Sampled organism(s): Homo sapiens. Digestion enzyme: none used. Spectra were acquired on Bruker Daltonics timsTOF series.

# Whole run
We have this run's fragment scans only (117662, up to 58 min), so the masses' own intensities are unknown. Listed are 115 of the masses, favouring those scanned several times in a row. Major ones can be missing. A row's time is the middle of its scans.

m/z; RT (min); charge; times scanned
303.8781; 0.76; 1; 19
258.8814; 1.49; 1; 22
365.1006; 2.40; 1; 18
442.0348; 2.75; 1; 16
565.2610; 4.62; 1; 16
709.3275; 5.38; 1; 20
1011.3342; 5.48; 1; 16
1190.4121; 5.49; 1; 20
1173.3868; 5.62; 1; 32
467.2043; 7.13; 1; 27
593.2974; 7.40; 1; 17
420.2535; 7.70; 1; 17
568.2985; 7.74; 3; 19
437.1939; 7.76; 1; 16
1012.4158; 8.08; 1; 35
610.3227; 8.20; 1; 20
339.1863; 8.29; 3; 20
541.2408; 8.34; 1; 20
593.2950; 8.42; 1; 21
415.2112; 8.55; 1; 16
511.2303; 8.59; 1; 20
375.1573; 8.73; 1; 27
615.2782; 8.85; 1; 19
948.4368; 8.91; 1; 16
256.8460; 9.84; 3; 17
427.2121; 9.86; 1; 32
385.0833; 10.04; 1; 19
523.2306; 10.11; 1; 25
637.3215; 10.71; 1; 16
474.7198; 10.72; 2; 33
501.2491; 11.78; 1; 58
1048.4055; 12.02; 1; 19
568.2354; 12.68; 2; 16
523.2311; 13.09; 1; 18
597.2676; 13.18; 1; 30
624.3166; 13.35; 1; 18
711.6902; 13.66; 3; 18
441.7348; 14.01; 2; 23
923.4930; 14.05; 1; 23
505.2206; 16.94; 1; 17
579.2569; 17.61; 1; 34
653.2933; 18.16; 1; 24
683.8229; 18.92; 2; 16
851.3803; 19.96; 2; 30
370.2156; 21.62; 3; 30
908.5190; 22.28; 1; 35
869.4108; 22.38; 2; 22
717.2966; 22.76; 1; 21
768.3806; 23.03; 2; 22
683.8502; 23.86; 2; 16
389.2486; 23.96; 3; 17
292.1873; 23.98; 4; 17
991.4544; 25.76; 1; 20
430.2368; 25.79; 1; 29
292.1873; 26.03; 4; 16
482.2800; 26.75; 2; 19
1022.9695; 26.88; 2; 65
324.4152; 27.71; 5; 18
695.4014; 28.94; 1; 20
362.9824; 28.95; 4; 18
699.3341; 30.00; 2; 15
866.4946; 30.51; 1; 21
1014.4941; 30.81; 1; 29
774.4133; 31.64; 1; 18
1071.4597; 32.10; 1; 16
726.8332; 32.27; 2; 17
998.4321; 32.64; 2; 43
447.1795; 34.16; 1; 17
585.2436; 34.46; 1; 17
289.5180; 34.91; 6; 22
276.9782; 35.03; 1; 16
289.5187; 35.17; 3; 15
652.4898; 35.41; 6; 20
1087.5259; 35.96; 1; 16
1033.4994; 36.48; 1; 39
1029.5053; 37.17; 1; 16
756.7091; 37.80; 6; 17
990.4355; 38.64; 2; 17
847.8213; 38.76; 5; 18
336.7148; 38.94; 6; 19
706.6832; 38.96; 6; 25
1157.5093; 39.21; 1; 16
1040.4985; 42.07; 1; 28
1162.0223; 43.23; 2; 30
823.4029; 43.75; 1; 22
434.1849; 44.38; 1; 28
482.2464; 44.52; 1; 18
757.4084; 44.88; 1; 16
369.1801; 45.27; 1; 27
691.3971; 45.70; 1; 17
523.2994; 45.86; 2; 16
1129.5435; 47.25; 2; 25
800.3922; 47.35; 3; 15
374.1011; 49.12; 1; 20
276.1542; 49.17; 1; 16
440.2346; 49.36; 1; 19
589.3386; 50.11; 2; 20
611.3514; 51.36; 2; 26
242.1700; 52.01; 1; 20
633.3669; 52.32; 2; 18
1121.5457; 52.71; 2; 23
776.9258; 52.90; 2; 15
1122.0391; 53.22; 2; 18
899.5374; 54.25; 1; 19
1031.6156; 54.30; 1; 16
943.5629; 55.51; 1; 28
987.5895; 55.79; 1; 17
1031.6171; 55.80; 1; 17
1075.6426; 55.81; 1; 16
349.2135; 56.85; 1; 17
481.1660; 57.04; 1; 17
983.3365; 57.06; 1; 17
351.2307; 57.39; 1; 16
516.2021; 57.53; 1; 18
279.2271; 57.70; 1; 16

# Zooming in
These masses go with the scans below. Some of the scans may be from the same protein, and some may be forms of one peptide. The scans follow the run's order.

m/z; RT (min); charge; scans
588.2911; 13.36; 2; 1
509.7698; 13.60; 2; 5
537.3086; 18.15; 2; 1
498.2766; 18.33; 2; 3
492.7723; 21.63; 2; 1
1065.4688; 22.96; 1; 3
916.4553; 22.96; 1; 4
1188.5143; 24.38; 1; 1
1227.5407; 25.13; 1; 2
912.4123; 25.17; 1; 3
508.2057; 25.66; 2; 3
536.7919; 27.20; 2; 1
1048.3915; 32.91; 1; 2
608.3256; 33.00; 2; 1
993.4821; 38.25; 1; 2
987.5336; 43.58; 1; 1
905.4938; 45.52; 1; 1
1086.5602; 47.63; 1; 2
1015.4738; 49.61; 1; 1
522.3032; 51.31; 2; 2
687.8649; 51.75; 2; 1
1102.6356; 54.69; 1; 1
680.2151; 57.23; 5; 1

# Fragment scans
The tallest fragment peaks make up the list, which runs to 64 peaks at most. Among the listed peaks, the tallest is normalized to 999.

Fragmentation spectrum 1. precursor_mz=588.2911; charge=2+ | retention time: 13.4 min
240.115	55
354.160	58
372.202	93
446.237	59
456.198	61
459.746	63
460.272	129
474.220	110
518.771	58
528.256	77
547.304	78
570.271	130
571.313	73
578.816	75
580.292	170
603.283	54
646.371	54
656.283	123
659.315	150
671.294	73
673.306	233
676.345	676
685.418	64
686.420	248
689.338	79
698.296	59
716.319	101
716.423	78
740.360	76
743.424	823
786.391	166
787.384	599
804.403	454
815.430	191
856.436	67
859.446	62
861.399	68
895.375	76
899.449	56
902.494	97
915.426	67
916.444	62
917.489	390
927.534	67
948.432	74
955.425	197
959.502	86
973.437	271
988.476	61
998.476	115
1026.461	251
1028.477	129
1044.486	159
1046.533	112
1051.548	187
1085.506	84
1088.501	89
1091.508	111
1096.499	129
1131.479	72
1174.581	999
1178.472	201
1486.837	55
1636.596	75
Annotation:
- 460.27: y4
- 676.35: y6
- 804.40: y7
- 917.49: y8
- 1046.53: y9
- 716.32: b6
- 973.44: b8
- 1044.49: b9
- 571.31: y5-H2O
- 659.32: y6-NH3
- 786.39: y7-H2O
- 787.38: y7-NH3
- 354.16: b3-H2O
- 698.30: b6-H2O
- 955.43: b8-H2O
- 1026.46: b9-H2O
- 474.22: SEKE internal
Peptide matches: {"EEIQSEKEAL": 0.99}
Source protein: GRIP and coiled-coil domain-containing protein 2 (GCC2, Q8IWJ2)

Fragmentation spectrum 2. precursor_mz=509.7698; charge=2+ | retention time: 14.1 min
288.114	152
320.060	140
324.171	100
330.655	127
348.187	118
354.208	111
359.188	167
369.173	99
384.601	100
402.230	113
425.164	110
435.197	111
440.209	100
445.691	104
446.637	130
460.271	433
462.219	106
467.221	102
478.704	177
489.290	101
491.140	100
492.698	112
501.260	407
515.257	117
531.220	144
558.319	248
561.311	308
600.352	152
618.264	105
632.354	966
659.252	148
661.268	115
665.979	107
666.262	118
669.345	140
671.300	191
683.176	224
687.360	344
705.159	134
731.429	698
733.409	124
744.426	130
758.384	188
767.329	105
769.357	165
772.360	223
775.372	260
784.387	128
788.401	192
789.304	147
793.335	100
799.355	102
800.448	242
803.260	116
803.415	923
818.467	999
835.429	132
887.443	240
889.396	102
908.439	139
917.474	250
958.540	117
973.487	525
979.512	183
Annotation:
- 460.27: y4
- 561.31: y5
- 632.35: y6
- 731.43: y7
- 818.47: y8
- 288.11: b3
- 687.36: b7
- 758.38: b8
- 887.44: b9
- 800.45: y8-H2O
- 369.17: b4-H2O
- 440.21: b5-H2O
- 669.35: b7-H2O
- 501.26: p-NH3(2+)
- 359.19: SVAT internal
Peptide matches: {"AESVATKAEL": 0.99}
Source protein: A-kinase anchor protein 9 (AKAP9, Q99996)

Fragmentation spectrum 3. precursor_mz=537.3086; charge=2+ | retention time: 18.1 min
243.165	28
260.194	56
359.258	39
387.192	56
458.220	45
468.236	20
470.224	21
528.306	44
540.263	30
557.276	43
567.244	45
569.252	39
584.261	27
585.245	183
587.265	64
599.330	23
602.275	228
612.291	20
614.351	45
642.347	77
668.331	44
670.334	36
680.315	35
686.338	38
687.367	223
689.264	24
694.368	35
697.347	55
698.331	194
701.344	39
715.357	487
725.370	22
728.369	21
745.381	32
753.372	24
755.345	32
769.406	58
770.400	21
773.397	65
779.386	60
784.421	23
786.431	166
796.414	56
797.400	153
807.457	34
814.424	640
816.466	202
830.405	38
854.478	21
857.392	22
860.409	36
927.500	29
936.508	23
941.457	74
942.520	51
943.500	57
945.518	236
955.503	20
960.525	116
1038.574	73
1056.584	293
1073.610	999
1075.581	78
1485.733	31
Annotation:
- 260.19: y2
- 359.26: y3
- 816.47: y7
- 945.52: y8
- 602.28: b5
- 715.36: b6
- 814.42: b7
- 942.52: b8
- 243.17: y2-NH3
- 927.50: y8-H2O
- 470.22: b4-H2O
- 584.26: b5-H2O
- 585.25: b5-NH3
- 697.35: b6-H2O
- 698.33: b6-NH3
- 796.41: b7-H2O
- 797.40: b7-NH3
- 687.37: a6
- 786.43: a7
- 528.31: p-H2O(2+)
- 1073.61: p
- 458.22: ETNI internal
Peptide matches: {"KEETNIVKL": 0.99}
Source protein: A-kinase anchor protein 9 (AKAP9, Q99996)

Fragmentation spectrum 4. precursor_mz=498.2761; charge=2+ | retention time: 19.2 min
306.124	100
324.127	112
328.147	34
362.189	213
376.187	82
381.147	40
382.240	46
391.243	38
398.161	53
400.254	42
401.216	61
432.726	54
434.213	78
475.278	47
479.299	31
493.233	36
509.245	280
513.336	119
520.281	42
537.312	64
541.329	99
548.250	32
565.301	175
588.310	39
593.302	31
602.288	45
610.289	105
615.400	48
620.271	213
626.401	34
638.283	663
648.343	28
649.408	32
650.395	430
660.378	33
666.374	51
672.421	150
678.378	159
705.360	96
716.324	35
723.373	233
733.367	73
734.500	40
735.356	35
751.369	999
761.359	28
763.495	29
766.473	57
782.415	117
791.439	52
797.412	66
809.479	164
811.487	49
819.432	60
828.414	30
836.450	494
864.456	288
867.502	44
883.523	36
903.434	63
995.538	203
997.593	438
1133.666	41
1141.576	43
Annotation:
- 615.40: y5
- 672.42: y6
- 809.48: y7
- 324.13: b3
- 381.15: b4
- 509.25: b5
- 638.28: b6
- 751.37: b7
- 376.19: b7(2+)
- 864.46: b8
- 432.73: b8(2+)
- 620.27: b6-H2O
- 733.37: b7-H2O
- 610.29: a6
- 723.37: a7
- 836.45: a8
- 995.54: p
Peptide matches: {"GEHGKEILL": 0.99}
Source protein: A-kinase anchor protein 9 (AKAP9, Q99996)

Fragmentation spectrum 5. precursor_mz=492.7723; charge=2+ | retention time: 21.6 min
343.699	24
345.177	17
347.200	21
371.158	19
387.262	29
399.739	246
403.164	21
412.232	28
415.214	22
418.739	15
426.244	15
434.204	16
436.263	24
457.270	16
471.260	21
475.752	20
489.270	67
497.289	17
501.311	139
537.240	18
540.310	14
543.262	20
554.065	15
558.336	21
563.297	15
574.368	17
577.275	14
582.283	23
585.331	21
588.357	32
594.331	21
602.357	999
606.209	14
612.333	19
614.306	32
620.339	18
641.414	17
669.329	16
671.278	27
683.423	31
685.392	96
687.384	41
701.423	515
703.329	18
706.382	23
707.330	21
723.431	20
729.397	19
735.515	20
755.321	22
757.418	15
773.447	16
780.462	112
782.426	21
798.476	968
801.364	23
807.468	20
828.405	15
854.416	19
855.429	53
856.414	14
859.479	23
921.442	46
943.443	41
Annotation:
- 387.26: y3
- 501.31: y4
- 602.36: y5
- 701.42: y6
- 798.48: y7
- 399.74: y7(2+)
- 585.33: y5-NH3
- 683.42: y6-H2O
- 780.46: y7-H2O
- 471.26: TNVR internal
Peptide matches: {"GEPVTNVRL": 0.99}
Source protein: F-BAR domain only protein 1 (FCHO1, O14526)

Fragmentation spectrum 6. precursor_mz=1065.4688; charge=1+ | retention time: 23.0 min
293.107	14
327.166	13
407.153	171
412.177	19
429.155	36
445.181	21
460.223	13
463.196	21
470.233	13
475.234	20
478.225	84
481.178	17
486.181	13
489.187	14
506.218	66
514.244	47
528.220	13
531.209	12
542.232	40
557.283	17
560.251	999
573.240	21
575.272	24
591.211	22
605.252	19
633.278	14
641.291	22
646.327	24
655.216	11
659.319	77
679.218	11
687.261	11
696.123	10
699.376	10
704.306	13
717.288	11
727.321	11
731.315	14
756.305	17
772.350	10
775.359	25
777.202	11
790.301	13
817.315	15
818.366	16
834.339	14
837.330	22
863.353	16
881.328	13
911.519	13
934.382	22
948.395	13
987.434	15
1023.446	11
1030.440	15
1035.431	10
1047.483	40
Annotation:
- 463.20: y4
- 560.25: y5
- 659.32: y6
- 293.11: b2
- 407.15: b3
- 506.22: b4
- 704.31: b6
- 934.38: b8
- 445.18: y4-H2O
- 542.23: y5-H2O
- 641.29: y6-H2O
- 489.19: b4-NH3
- 478.23: a4
- 429.16: PTDD internal
Peptide matches: {"YENVPTDDI": 0.99}
Source protein: Procollagen-lysine,2-oxoglutarate 5-dioxygenase 2 (PLOD2, O00469)

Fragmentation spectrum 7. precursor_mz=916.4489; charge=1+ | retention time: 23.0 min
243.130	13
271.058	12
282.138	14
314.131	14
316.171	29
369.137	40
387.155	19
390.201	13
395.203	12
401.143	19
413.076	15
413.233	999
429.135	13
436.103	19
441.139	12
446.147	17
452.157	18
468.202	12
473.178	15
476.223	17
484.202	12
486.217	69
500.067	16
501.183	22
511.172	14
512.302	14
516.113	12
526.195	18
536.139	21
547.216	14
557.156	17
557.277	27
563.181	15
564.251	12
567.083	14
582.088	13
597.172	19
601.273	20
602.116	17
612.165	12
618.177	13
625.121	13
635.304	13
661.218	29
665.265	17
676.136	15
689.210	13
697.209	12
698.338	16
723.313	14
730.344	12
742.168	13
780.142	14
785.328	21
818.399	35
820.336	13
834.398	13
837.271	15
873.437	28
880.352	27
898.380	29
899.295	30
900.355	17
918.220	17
Annotation:
- 413.23: y4
- 512.30: y5
- 601.27: b6
- 698.34: b7
- 387.16: b4-H2O
- 486.22: b5-H2O
Peptide matches: {"SESTVPPSL": 0.75}
Source protein: A-kinase anchor protein 9 (AKAP9, Q99996), if the peptide is right

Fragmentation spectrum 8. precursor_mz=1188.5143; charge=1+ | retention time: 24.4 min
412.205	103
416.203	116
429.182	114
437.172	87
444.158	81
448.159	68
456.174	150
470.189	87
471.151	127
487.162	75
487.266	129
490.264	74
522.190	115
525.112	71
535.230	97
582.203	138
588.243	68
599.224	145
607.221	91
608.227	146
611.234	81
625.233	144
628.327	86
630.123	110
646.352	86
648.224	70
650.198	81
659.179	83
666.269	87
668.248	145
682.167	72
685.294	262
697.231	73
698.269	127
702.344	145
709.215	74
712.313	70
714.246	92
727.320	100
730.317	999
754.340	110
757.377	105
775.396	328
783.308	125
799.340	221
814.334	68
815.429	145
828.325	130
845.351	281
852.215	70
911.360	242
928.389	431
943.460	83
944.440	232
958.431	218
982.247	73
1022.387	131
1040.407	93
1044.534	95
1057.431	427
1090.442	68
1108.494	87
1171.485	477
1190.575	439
Annotation:
- 730.32: y6
- 845.35: y7
- 958.43: y8
- 685.29: b6
- 799.34: b7
- 928.39: b8
- 1057.43: b9
- 712.31: y6-H2O
- 828.33: y7-NH3
- 911.36: b8-NH3
- 1040.41: b9-NH3
- 1171.49: p-NH3
- 456.17: DPEN internal
- 470.19: PENE internal
- 599.22: PENEE internal
Peptide matches: {"TEIDPENEEL": 0.99}
Source protein: A-kinase anchor protein 9 (AKAP9, Q99996)

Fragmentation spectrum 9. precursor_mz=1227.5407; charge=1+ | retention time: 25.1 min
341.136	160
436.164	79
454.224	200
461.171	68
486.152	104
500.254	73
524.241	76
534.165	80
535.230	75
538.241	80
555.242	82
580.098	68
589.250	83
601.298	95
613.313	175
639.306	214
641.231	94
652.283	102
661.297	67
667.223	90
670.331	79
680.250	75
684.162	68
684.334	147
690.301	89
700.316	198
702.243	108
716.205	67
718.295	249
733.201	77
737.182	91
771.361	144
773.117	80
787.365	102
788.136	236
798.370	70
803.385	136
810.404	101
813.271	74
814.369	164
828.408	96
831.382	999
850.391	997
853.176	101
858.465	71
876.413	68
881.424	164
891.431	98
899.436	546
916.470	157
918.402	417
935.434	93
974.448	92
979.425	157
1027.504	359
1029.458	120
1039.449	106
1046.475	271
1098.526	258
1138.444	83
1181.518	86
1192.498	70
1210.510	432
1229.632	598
Annotation:
- 639.31: y5
- 850.39: y7
- 979.43: y8
- 589.25: b5
- 718.30: b6
- 831.38: b7
- 918.40: b8
- 1046.48: b9
- 814.37: b7-NH3
- 1029.46: b9-NH3
- 690.30: a6
- 803.39: a7
- 1210.51: p-NH3
- 454.22: PNEI internal
Peptide matches: {"FTEPNEISQY": 0.99}
Source protein: TIP41-like protein (TIPRL, O75663)

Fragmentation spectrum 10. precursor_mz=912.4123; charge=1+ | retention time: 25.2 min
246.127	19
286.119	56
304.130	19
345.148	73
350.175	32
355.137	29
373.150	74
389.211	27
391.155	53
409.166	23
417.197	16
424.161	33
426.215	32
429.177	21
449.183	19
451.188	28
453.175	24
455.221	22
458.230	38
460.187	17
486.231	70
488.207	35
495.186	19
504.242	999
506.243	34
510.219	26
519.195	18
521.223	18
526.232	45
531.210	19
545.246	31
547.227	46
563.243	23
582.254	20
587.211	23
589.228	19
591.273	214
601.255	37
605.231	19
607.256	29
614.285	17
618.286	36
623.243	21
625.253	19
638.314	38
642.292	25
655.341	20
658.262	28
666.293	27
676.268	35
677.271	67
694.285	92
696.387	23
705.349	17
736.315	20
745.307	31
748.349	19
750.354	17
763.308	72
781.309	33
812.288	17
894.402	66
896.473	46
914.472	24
Annotation:
- 350.18: y3
- 504.24: y5
- 591.27: y6
- 409.17: b4
- 563.24: b6
- 694.29: b7
- 781.31: b8
- 486.23: y5-H2O
- 391.16: b4-H2O
- 488.21: b5-H2O
- 545.25: b6-H2O
- 676.27: b7-H2O
- 763.31: b8-H2O
- 666.29: a7
- 894.40: p-H2O
- 286.12: PGM internal
- 373.15: SPGM internal
Peptide matches: {"YASSPGMSL": 0.99}
Source protein: RUN domain-containing protein 1 (RUNDC1, Q96C34)

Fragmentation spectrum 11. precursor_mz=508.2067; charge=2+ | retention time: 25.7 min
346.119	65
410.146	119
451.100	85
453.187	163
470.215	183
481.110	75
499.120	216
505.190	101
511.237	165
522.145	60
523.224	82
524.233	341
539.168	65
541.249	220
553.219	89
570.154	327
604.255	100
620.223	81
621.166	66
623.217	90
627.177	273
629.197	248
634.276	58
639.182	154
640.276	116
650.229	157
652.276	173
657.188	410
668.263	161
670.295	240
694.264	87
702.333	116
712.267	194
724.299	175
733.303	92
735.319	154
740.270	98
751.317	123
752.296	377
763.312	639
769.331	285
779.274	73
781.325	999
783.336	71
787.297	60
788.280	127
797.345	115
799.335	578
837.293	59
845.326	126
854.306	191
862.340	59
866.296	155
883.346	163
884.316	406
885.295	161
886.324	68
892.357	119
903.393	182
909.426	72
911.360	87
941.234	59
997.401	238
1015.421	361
Annotation: -
Peptide matches: none found

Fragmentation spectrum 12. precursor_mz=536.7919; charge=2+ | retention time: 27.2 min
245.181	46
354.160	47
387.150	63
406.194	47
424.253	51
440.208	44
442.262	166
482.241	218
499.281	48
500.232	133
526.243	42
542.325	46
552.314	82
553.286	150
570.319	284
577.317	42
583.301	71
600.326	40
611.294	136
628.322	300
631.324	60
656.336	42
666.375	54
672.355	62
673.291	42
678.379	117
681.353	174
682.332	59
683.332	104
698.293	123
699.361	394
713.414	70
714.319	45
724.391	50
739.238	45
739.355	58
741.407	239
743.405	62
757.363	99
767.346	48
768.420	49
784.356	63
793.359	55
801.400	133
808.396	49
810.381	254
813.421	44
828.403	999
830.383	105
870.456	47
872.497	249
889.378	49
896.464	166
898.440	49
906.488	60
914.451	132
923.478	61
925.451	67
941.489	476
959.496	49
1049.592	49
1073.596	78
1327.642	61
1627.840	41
Annotation:
- 245.18: y2
- 631.32: y5
- 872.50: y7
- 442.26: b4
- 570.32: b5
- 699.36: b6
- 828.40: b7
- 941.49: b8
- 424.25: b4-H2O
- 552.31: b5-H2O
- 681.35: b6-H2O
- 682.33: b6-NH3
- 406.19: b7-NH3(2+)
- 923.48: b8-H2O
- 542.33: a5
- 387.15: QEE internal
- 499.28: EKLQ internal
- 500.23: LQEE internal
Peptide matches: {"AEKLQEELL": 0.99}
Source protein: A-kinase anchor protein 9 (AKAP9, Q99996)

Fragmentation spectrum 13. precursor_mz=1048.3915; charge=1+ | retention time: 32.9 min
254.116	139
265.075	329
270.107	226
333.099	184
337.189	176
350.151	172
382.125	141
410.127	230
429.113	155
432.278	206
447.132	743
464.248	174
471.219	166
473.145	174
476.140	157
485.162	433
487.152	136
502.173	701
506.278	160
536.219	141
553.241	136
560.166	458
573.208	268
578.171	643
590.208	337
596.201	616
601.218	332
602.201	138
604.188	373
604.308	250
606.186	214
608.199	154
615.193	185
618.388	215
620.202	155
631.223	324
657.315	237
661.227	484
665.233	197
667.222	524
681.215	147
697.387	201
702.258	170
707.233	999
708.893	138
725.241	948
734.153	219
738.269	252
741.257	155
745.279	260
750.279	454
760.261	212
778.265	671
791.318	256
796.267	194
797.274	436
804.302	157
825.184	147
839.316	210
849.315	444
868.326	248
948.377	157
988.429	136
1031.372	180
Annotation:
- 471.22: y4
- 447.13: b4
- 578.17: b5
- 725.24: b6
- 796.27: b7
- 560.17: b5-H2O
- 707.23: b6-H2O
- 778.27: b7-H2O
- 350.15: MFA internal
Peptide matches: {"ESDDMFAAY": 0.95}
Source protein: Serine/threonine-protein kinase PRP4 homolog (PRP4K, Q13523)

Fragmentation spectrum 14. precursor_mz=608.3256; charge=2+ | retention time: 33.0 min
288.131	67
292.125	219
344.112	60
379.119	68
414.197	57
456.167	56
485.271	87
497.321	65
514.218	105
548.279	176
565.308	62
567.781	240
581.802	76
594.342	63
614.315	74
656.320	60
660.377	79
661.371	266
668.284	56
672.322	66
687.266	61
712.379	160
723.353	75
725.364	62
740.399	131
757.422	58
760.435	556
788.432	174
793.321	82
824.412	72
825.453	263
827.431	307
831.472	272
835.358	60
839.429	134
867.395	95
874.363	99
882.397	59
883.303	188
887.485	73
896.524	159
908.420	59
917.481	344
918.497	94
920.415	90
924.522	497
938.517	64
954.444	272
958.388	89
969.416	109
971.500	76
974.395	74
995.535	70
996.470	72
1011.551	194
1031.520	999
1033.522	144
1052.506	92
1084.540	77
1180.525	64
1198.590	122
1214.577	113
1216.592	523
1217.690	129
Annotation:
- 292.13: y2
- 660.38: y5
- 788.43: y6
- 917.48: y7
- 1031.52: y8
- 712.38: b6
- 825.45: b7
- 924.52: b8
- 1011.55: b9
- 896.52: a8
- 497.32: QRLV internal
- 918.50: y7+i
Peptide matches: {"ALNEQRLVSW": 0.99}
Source protein: RUN domain-containing protein 1 (RUNDC1, Q96C34)

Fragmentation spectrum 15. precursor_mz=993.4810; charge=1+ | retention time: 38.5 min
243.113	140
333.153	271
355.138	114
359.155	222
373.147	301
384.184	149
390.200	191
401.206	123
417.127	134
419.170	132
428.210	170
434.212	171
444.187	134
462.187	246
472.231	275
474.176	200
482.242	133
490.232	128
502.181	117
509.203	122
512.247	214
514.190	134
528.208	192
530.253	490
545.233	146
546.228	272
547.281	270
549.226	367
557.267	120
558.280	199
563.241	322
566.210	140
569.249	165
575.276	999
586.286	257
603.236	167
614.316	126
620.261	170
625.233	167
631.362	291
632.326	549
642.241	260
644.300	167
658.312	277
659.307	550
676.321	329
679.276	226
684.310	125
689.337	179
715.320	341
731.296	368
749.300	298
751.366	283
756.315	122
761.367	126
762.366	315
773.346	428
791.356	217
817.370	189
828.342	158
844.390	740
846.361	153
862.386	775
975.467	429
Annotation:
- 751.37: y7
- 390.20: b3
- 575.28: b5
- 676.32: b6
- 791.36: b7
- 862.39: b8
- 401.21: y4-H2O
- 472.23: y5-H2O
- 586.29: y6-H2O
- 557.27: b5-H2O
- 658.31: b6-H2O
- 659.31: b6-NH3
- 773.35: b7-H2O
- 844.39: b8-H2O
- 547.28: a5
- 975.47: p-H2O
- 333.15: FNA internal
- 359.16: ATDA internal
- 462.19: EFNA internal
Peptide matches: {"IEFNATDAL": 0.99}
Source protein: TIP41-like protein (TIPRL, O75663)

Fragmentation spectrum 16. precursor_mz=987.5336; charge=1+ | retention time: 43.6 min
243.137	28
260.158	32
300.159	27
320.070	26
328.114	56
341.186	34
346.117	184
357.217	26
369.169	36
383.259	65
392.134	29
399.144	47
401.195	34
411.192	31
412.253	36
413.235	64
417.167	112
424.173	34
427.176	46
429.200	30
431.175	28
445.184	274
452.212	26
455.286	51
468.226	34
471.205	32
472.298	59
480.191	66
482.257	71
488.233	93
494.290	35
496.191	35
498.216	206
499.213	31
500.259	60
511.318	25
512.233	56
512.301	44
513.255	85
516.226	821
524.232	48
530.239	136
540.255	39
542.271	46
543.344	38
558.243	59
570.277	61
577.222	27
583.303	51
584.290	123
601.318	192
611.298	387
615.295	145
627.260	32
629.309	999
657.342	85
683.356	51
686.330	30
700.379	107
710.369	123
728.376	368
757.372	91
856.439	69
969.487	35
Annotation:
- 260.16: y2
- 543.34: y5
- 346.12: b3
- 445.18: b4
- 516.23: b5
- 629.31: b6
- 728.38: b7
- 856.44: b8
- 455.29: y4-NH3
- 427.18: b4-H2O
- 498.22: b5-H2O
- 611.30: b6-H2O
- 710.37: b7-H2O
- 488.23: a5
- 601.32: a6
- 700.38: a7
- 383.26: VALV internal
- 412.25: ALVQ internal
- 413.24: EVAL internal
- 429.20: EEVA internal
- 499.21: b5-H2O+i
Peptide matches: {"SEEVALVQL": 0.90, "LEDSALVLQ": 0.05}
Different peptides fit this precursor.
Source protein: V-type proton ATPase 116 kDa subunit a 3 (TCIRG1, Q13488)

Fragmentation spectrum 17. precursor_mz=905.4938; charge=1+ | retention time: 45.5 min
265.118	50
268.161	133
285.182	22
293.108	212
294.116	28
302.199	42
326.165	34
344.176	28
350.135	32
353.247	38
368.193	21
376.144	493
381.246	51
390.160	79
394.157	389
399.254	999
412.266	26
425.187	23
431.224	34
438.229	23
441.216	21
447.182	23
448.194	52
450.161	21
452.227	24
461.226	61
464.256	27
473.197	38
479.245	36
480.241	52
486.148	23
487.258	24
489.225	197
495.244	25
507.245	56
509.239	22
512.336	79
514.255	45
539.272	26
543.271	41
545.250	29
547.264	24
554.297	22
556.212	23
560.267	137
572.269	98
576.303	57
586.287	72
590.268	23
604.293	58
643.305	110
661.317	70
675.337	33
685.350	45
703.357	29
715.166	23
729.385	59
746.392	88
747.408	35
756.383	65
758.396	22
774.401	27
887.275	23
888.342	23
Annotation:
- 302.20: y3
- 399.25: y4
- 512.34: y5
- 293.11: b2
- 394.16: b3
- 507.25: b4
- 604.29: b5
- 703.36: b6
- 774.40: b7
- 381.25: y4-H2O
- 489.23: b4-H2O
- 586.29: b5-H2O
- 685.35: b6-H2O
- 756.38: b7-H2O
- 265.12: a2
- 479.25: a4
- 576.30: a5
- 746.39: a7
- 268.16: PVA internal
- 326.17: ETL-H2O internal
- 344.18: ETL internal
- 294.12: b2+i
- 747.41: a7+i
Peptide matches: {"YETLPVAI": 0.99}
Source protein: Procollagen-lysine,2-oxoglutarate 5-dioxygenase 2 (PLOD2, O00469)

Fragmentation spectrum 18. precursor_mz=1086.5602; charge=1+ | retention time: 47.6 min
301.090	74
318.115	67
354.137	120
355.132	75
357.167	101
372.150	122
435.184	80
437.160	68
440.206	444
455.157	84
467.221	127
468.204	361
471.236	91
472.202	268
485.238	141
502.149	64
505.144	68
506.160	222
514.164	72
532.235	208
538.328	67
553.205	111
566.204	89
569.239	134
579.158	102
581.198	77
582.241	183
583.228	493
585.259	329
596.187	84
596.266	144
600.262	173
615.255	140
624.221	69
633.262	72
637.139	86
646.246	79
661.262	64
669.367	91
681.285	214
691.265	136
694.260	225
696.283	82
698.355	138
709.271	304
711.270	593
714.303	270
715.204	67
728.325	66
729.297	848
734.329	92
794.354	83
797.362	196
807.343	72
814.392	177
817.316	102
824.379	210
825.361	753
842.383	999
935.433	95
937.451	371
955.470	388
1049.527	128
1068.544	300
Annotation:
- 372.15: b3
- 485.24: b4
- 600.26: b5
- 729.30: b6
- 842.38: b7
- 955.47: b8
- 467.22: b4-H2O
- 468.20: b4-NH3
- 582.24: b5-H2O
- 583.23: b5-NH3
- 824.38: b7-H2O
- 825.36: b7-NH3
- 937.45: b8-H2O
- 814.39: a7
- 1068.54: p-H2O
- 471.24: IDEI internal
- 472.20: ENID internal
Peptide matches: {"QENIDEIIL": 0.99}
Source protein: A-kinase anchor protein 9 (AKAP9, Q99996)

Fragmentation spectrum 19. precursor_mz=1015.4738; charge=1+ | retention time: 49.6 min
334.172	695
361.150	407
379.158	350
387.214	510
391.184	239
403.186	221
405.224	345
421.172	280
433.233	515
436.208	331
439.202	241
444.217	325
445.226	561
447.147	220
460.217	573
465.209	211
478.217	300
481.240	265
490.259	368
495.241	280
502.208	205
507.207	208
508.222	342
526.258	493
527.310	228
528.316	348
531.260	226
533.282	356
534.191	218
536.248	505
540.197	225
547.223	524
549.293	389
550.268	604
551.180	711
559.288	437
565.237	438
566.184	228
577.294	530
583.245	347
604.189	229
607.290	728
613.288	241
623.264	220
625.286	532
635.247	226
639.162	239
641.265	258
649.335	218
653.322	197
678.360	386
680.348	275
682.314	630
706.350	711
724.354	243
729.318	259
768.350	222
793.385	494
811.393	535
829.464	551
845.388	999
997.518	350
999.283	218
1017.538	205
Annotation:
- 439.20: y3
- 583.25: y5
- 682.31: y6
- 845.39: y7
- 334.17: b3
- 433.23: b4
- 490.26: b5
- 577.29: b6
- 724.35: b7
- 811.39: b8
- 508.22: y4-H2O
- 565.24: y5-H2O
- 559.29: b6-H2O
- 706.35: b7-H2O
- 793.39: b8-H2O
- 549.29: a6
- 379.16: GSFS internal
Peptide matches: {"AVYVGSFSW": 0.99}
Source protein: Cleavage and polyadenylation specificity factor subunit 7 (CPSF7, Q8N684)

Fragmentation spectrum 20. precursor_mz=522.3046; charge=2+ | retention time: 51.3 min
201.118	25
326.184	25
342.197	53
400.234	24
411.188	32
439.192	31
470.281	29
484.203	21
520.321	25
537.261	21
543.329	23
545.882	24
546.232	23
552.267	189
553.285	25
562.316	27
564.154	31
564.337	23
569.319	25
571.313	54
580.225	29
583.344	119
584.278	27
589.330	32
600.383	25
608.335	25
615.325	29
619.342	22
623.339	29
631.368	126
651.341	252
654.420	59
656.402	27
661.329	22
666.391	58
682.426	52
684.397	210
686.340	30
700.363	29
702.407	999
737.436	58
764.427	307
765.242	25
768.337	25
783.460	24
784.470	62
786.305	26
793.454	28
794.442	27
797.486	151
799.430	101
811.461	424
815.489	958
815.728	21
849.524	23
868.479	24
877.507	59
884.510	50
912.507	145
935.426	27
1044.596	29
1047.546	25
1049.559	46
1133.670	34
Annotation:
- 631.37: y5
- 702.41: y6
- 815.49: y7
- 342.20: b3
- 682.43: b6
- 811.46: b7
- 912.51: b8
- 684.40: y6-H2O
- 797.49: y7-H2O
- 793.45: b7-H2O
- 794.44: b7-NH3
- 201.12: a2
- 654.42: a6
- 783.46: a7
- 884.51: a8
Peptide matches: {"DLLARIETL": 0.99}
Source protein: GRIP and coiled-coil domain-containing protein 2 (GCC2, Q8IWJ2)

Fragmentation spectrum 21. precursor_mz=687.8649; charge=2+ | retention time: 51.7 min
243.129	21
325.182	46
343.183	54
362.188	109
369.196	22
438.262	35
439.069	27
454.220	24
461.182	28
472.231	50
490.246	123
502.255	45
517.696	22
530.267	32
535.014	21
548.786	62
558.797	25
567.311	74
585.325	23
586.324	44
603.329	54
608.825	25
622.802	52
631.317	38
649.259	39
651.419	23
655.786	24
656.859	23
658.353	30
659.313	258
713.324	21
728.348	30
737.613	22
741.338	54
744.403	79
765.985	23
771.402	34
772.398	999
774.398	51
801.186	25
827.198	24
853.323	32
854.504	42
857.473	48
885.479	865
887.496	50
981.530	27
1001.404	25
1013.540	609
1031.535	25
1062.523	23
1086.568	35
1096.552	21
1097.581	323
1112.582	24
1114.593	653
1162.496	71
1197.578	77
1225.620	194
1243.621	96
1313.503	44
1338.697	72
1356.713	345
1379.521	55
Annotation:
- 362.19: y3
- 490.25: y4
- 603.33: y5
- 530.27: b4
- 659.31: b5
- 772.40: b6
- 885.48: b7
- 1013.54: b8
- 1114.59: b9
- 1243.62: b10
- 243.13: y2-H2O
- 472.23: y4-H2O
- 585.33: y5-H2O
- 548.79: b9-H2O(2+)
- 1225.62: b10-H2O
- 631.32: a5
- 744.40: a6
- 857.47: a7
Peptide matches: {"REIMEILQTEL": 0.99}
Source protein: GRIP and coiled-coil domain-containing protein 2 (GCC2, Q8IWJ2)

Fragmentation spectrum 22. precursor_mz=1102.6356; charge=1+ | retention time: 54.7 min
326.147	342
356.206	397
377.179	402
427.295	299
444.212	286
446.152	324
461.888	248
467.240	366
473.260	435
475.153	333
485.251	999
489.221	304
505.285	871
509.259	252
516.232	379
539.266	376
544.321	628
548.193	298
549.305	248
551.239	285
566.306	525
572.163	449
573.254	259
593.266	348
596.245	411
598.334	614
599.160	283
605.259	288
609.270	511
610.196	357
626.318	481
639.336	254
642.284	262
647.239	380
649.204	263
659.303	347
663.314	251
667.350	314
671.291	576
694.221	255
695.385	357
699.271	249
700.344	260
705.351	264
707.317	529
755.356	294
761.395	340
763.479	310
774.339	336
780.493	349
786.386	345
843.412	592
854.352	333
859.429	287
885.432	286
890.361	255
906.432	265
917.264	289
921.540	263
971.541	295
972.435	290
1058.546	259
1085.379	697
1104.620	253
Annotation:
- 505.29: y4
- 356.21: b3
- 485.25: b4
- 598.33: b5
- 695.39: b6
- 921.54: b8
- 971.54: y8-H2O
- 467.24: b4-H2O
Peptide matches: {"LLEELPILY": 0.99}
Source protein: Bridging integrator 2 (BIN2, Q9UBW5)

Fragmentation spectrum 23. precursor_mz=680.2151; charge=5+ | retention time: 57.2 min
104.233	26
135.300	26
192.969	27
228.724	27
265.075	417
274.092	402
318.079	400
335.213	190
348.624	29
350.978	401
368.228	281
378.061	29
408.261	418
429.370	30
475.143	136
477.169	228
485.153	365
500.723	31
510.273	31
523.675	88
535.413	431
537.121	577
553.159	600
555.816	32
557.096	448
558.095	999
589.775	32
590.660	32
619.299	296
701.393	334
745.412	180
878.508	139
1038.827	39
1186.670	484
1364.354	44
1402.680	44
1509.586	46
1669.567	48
Annotation: -
Peptide matches: no confident match

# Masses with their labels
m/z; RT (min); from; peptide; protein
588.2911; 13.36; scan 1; EEIQSEKEAL; GCC2
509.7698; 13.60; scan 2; AESVATKAEL; AKAP9
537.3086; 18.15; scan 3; KEETNIVKL; AKAP9
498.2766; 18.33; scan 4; GEHGKEILL; AKAP9
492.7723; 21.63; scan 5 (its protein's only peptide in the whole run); GEPVTNVRL; FCHO1 (rests on one peptide)
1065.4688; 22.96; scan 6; YENVPTDDI; PLOD2
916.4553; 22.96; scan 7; SESTVPPSL (uncertain); AKAP9, if the peptide is right
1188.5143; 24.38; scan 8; TEIDPENEEL; AKAP9
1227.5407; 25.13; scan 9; FTEPNEISQY; TIPRL
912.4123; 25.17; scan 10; YASSPGMSL; RUNDC1
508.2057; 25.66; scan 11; unknown; -
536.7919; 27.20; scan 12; AEKLQEELL; AKAP9
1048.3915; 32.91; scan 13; ESDDMFAAY; PRP4K
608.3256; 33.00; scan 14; ALNEQRLVSW; RUNDC1
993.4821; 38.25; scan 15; IEFNATDAL; TIPRL
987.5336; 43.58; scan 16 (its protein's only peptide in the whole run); SEEVALVQL; TCIRG1 (rests on one peptide)
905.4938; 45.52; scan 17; YETLPVAI; PLOD2
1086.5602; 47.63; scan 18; QENIDEIIL; AKAP9
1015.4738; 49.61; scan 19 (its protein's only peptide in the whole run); AVYVGSFSW; CPSF7 (rests on one peptide)
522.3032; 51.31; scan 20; DLLARIETL; GCC2
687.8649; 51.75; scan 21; REIMEILQTEL; GCC2
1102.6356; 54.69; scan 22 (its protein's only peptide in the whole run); LLEELPILY; BIN2 (rests on one peptide)
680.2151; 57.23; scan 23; unknown; -

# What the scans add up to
- Scans 1, 20 and 21: 3 peptides of GRIP and coiled-coil domain-containing protein 2 (GCC2, Q8IWJ2). These scans cover residues 484-494, 848-857 and 1070-1078 of its 1684 residues.
- Scans 2, 3, 4, 8, 12 and 18: 6 peptides of A-kinase anchor protein 9 (AKAP9, Q99996). These scans cover residues 1423-1431, 1522-1530, 1833-1842, 2696-2705, 2712-2720 and 3551-3559 of its 3907 residues. Scan 7 may belong here too.
- Scans 6 and 17: 2 peptides of Procollagen-lysine,2-oxoglutarate 5-dioxygenase 2 (PLOD2, O00469). These scans cover residues 245-252 and 603-611 of its 737 residues.
- Scans 9 and 15: 2 peptides of TIP41-like protein (TIPRL, O75663). These scans cover residues 65-73 and 232-241 of its 272 residues.
- Scans 10 and 14: 2 peptides of RUN domain-containing protein 1 (RUNDC1, Q96C34). These scans cover residues 443-451 and 545-554 of its 613 residues.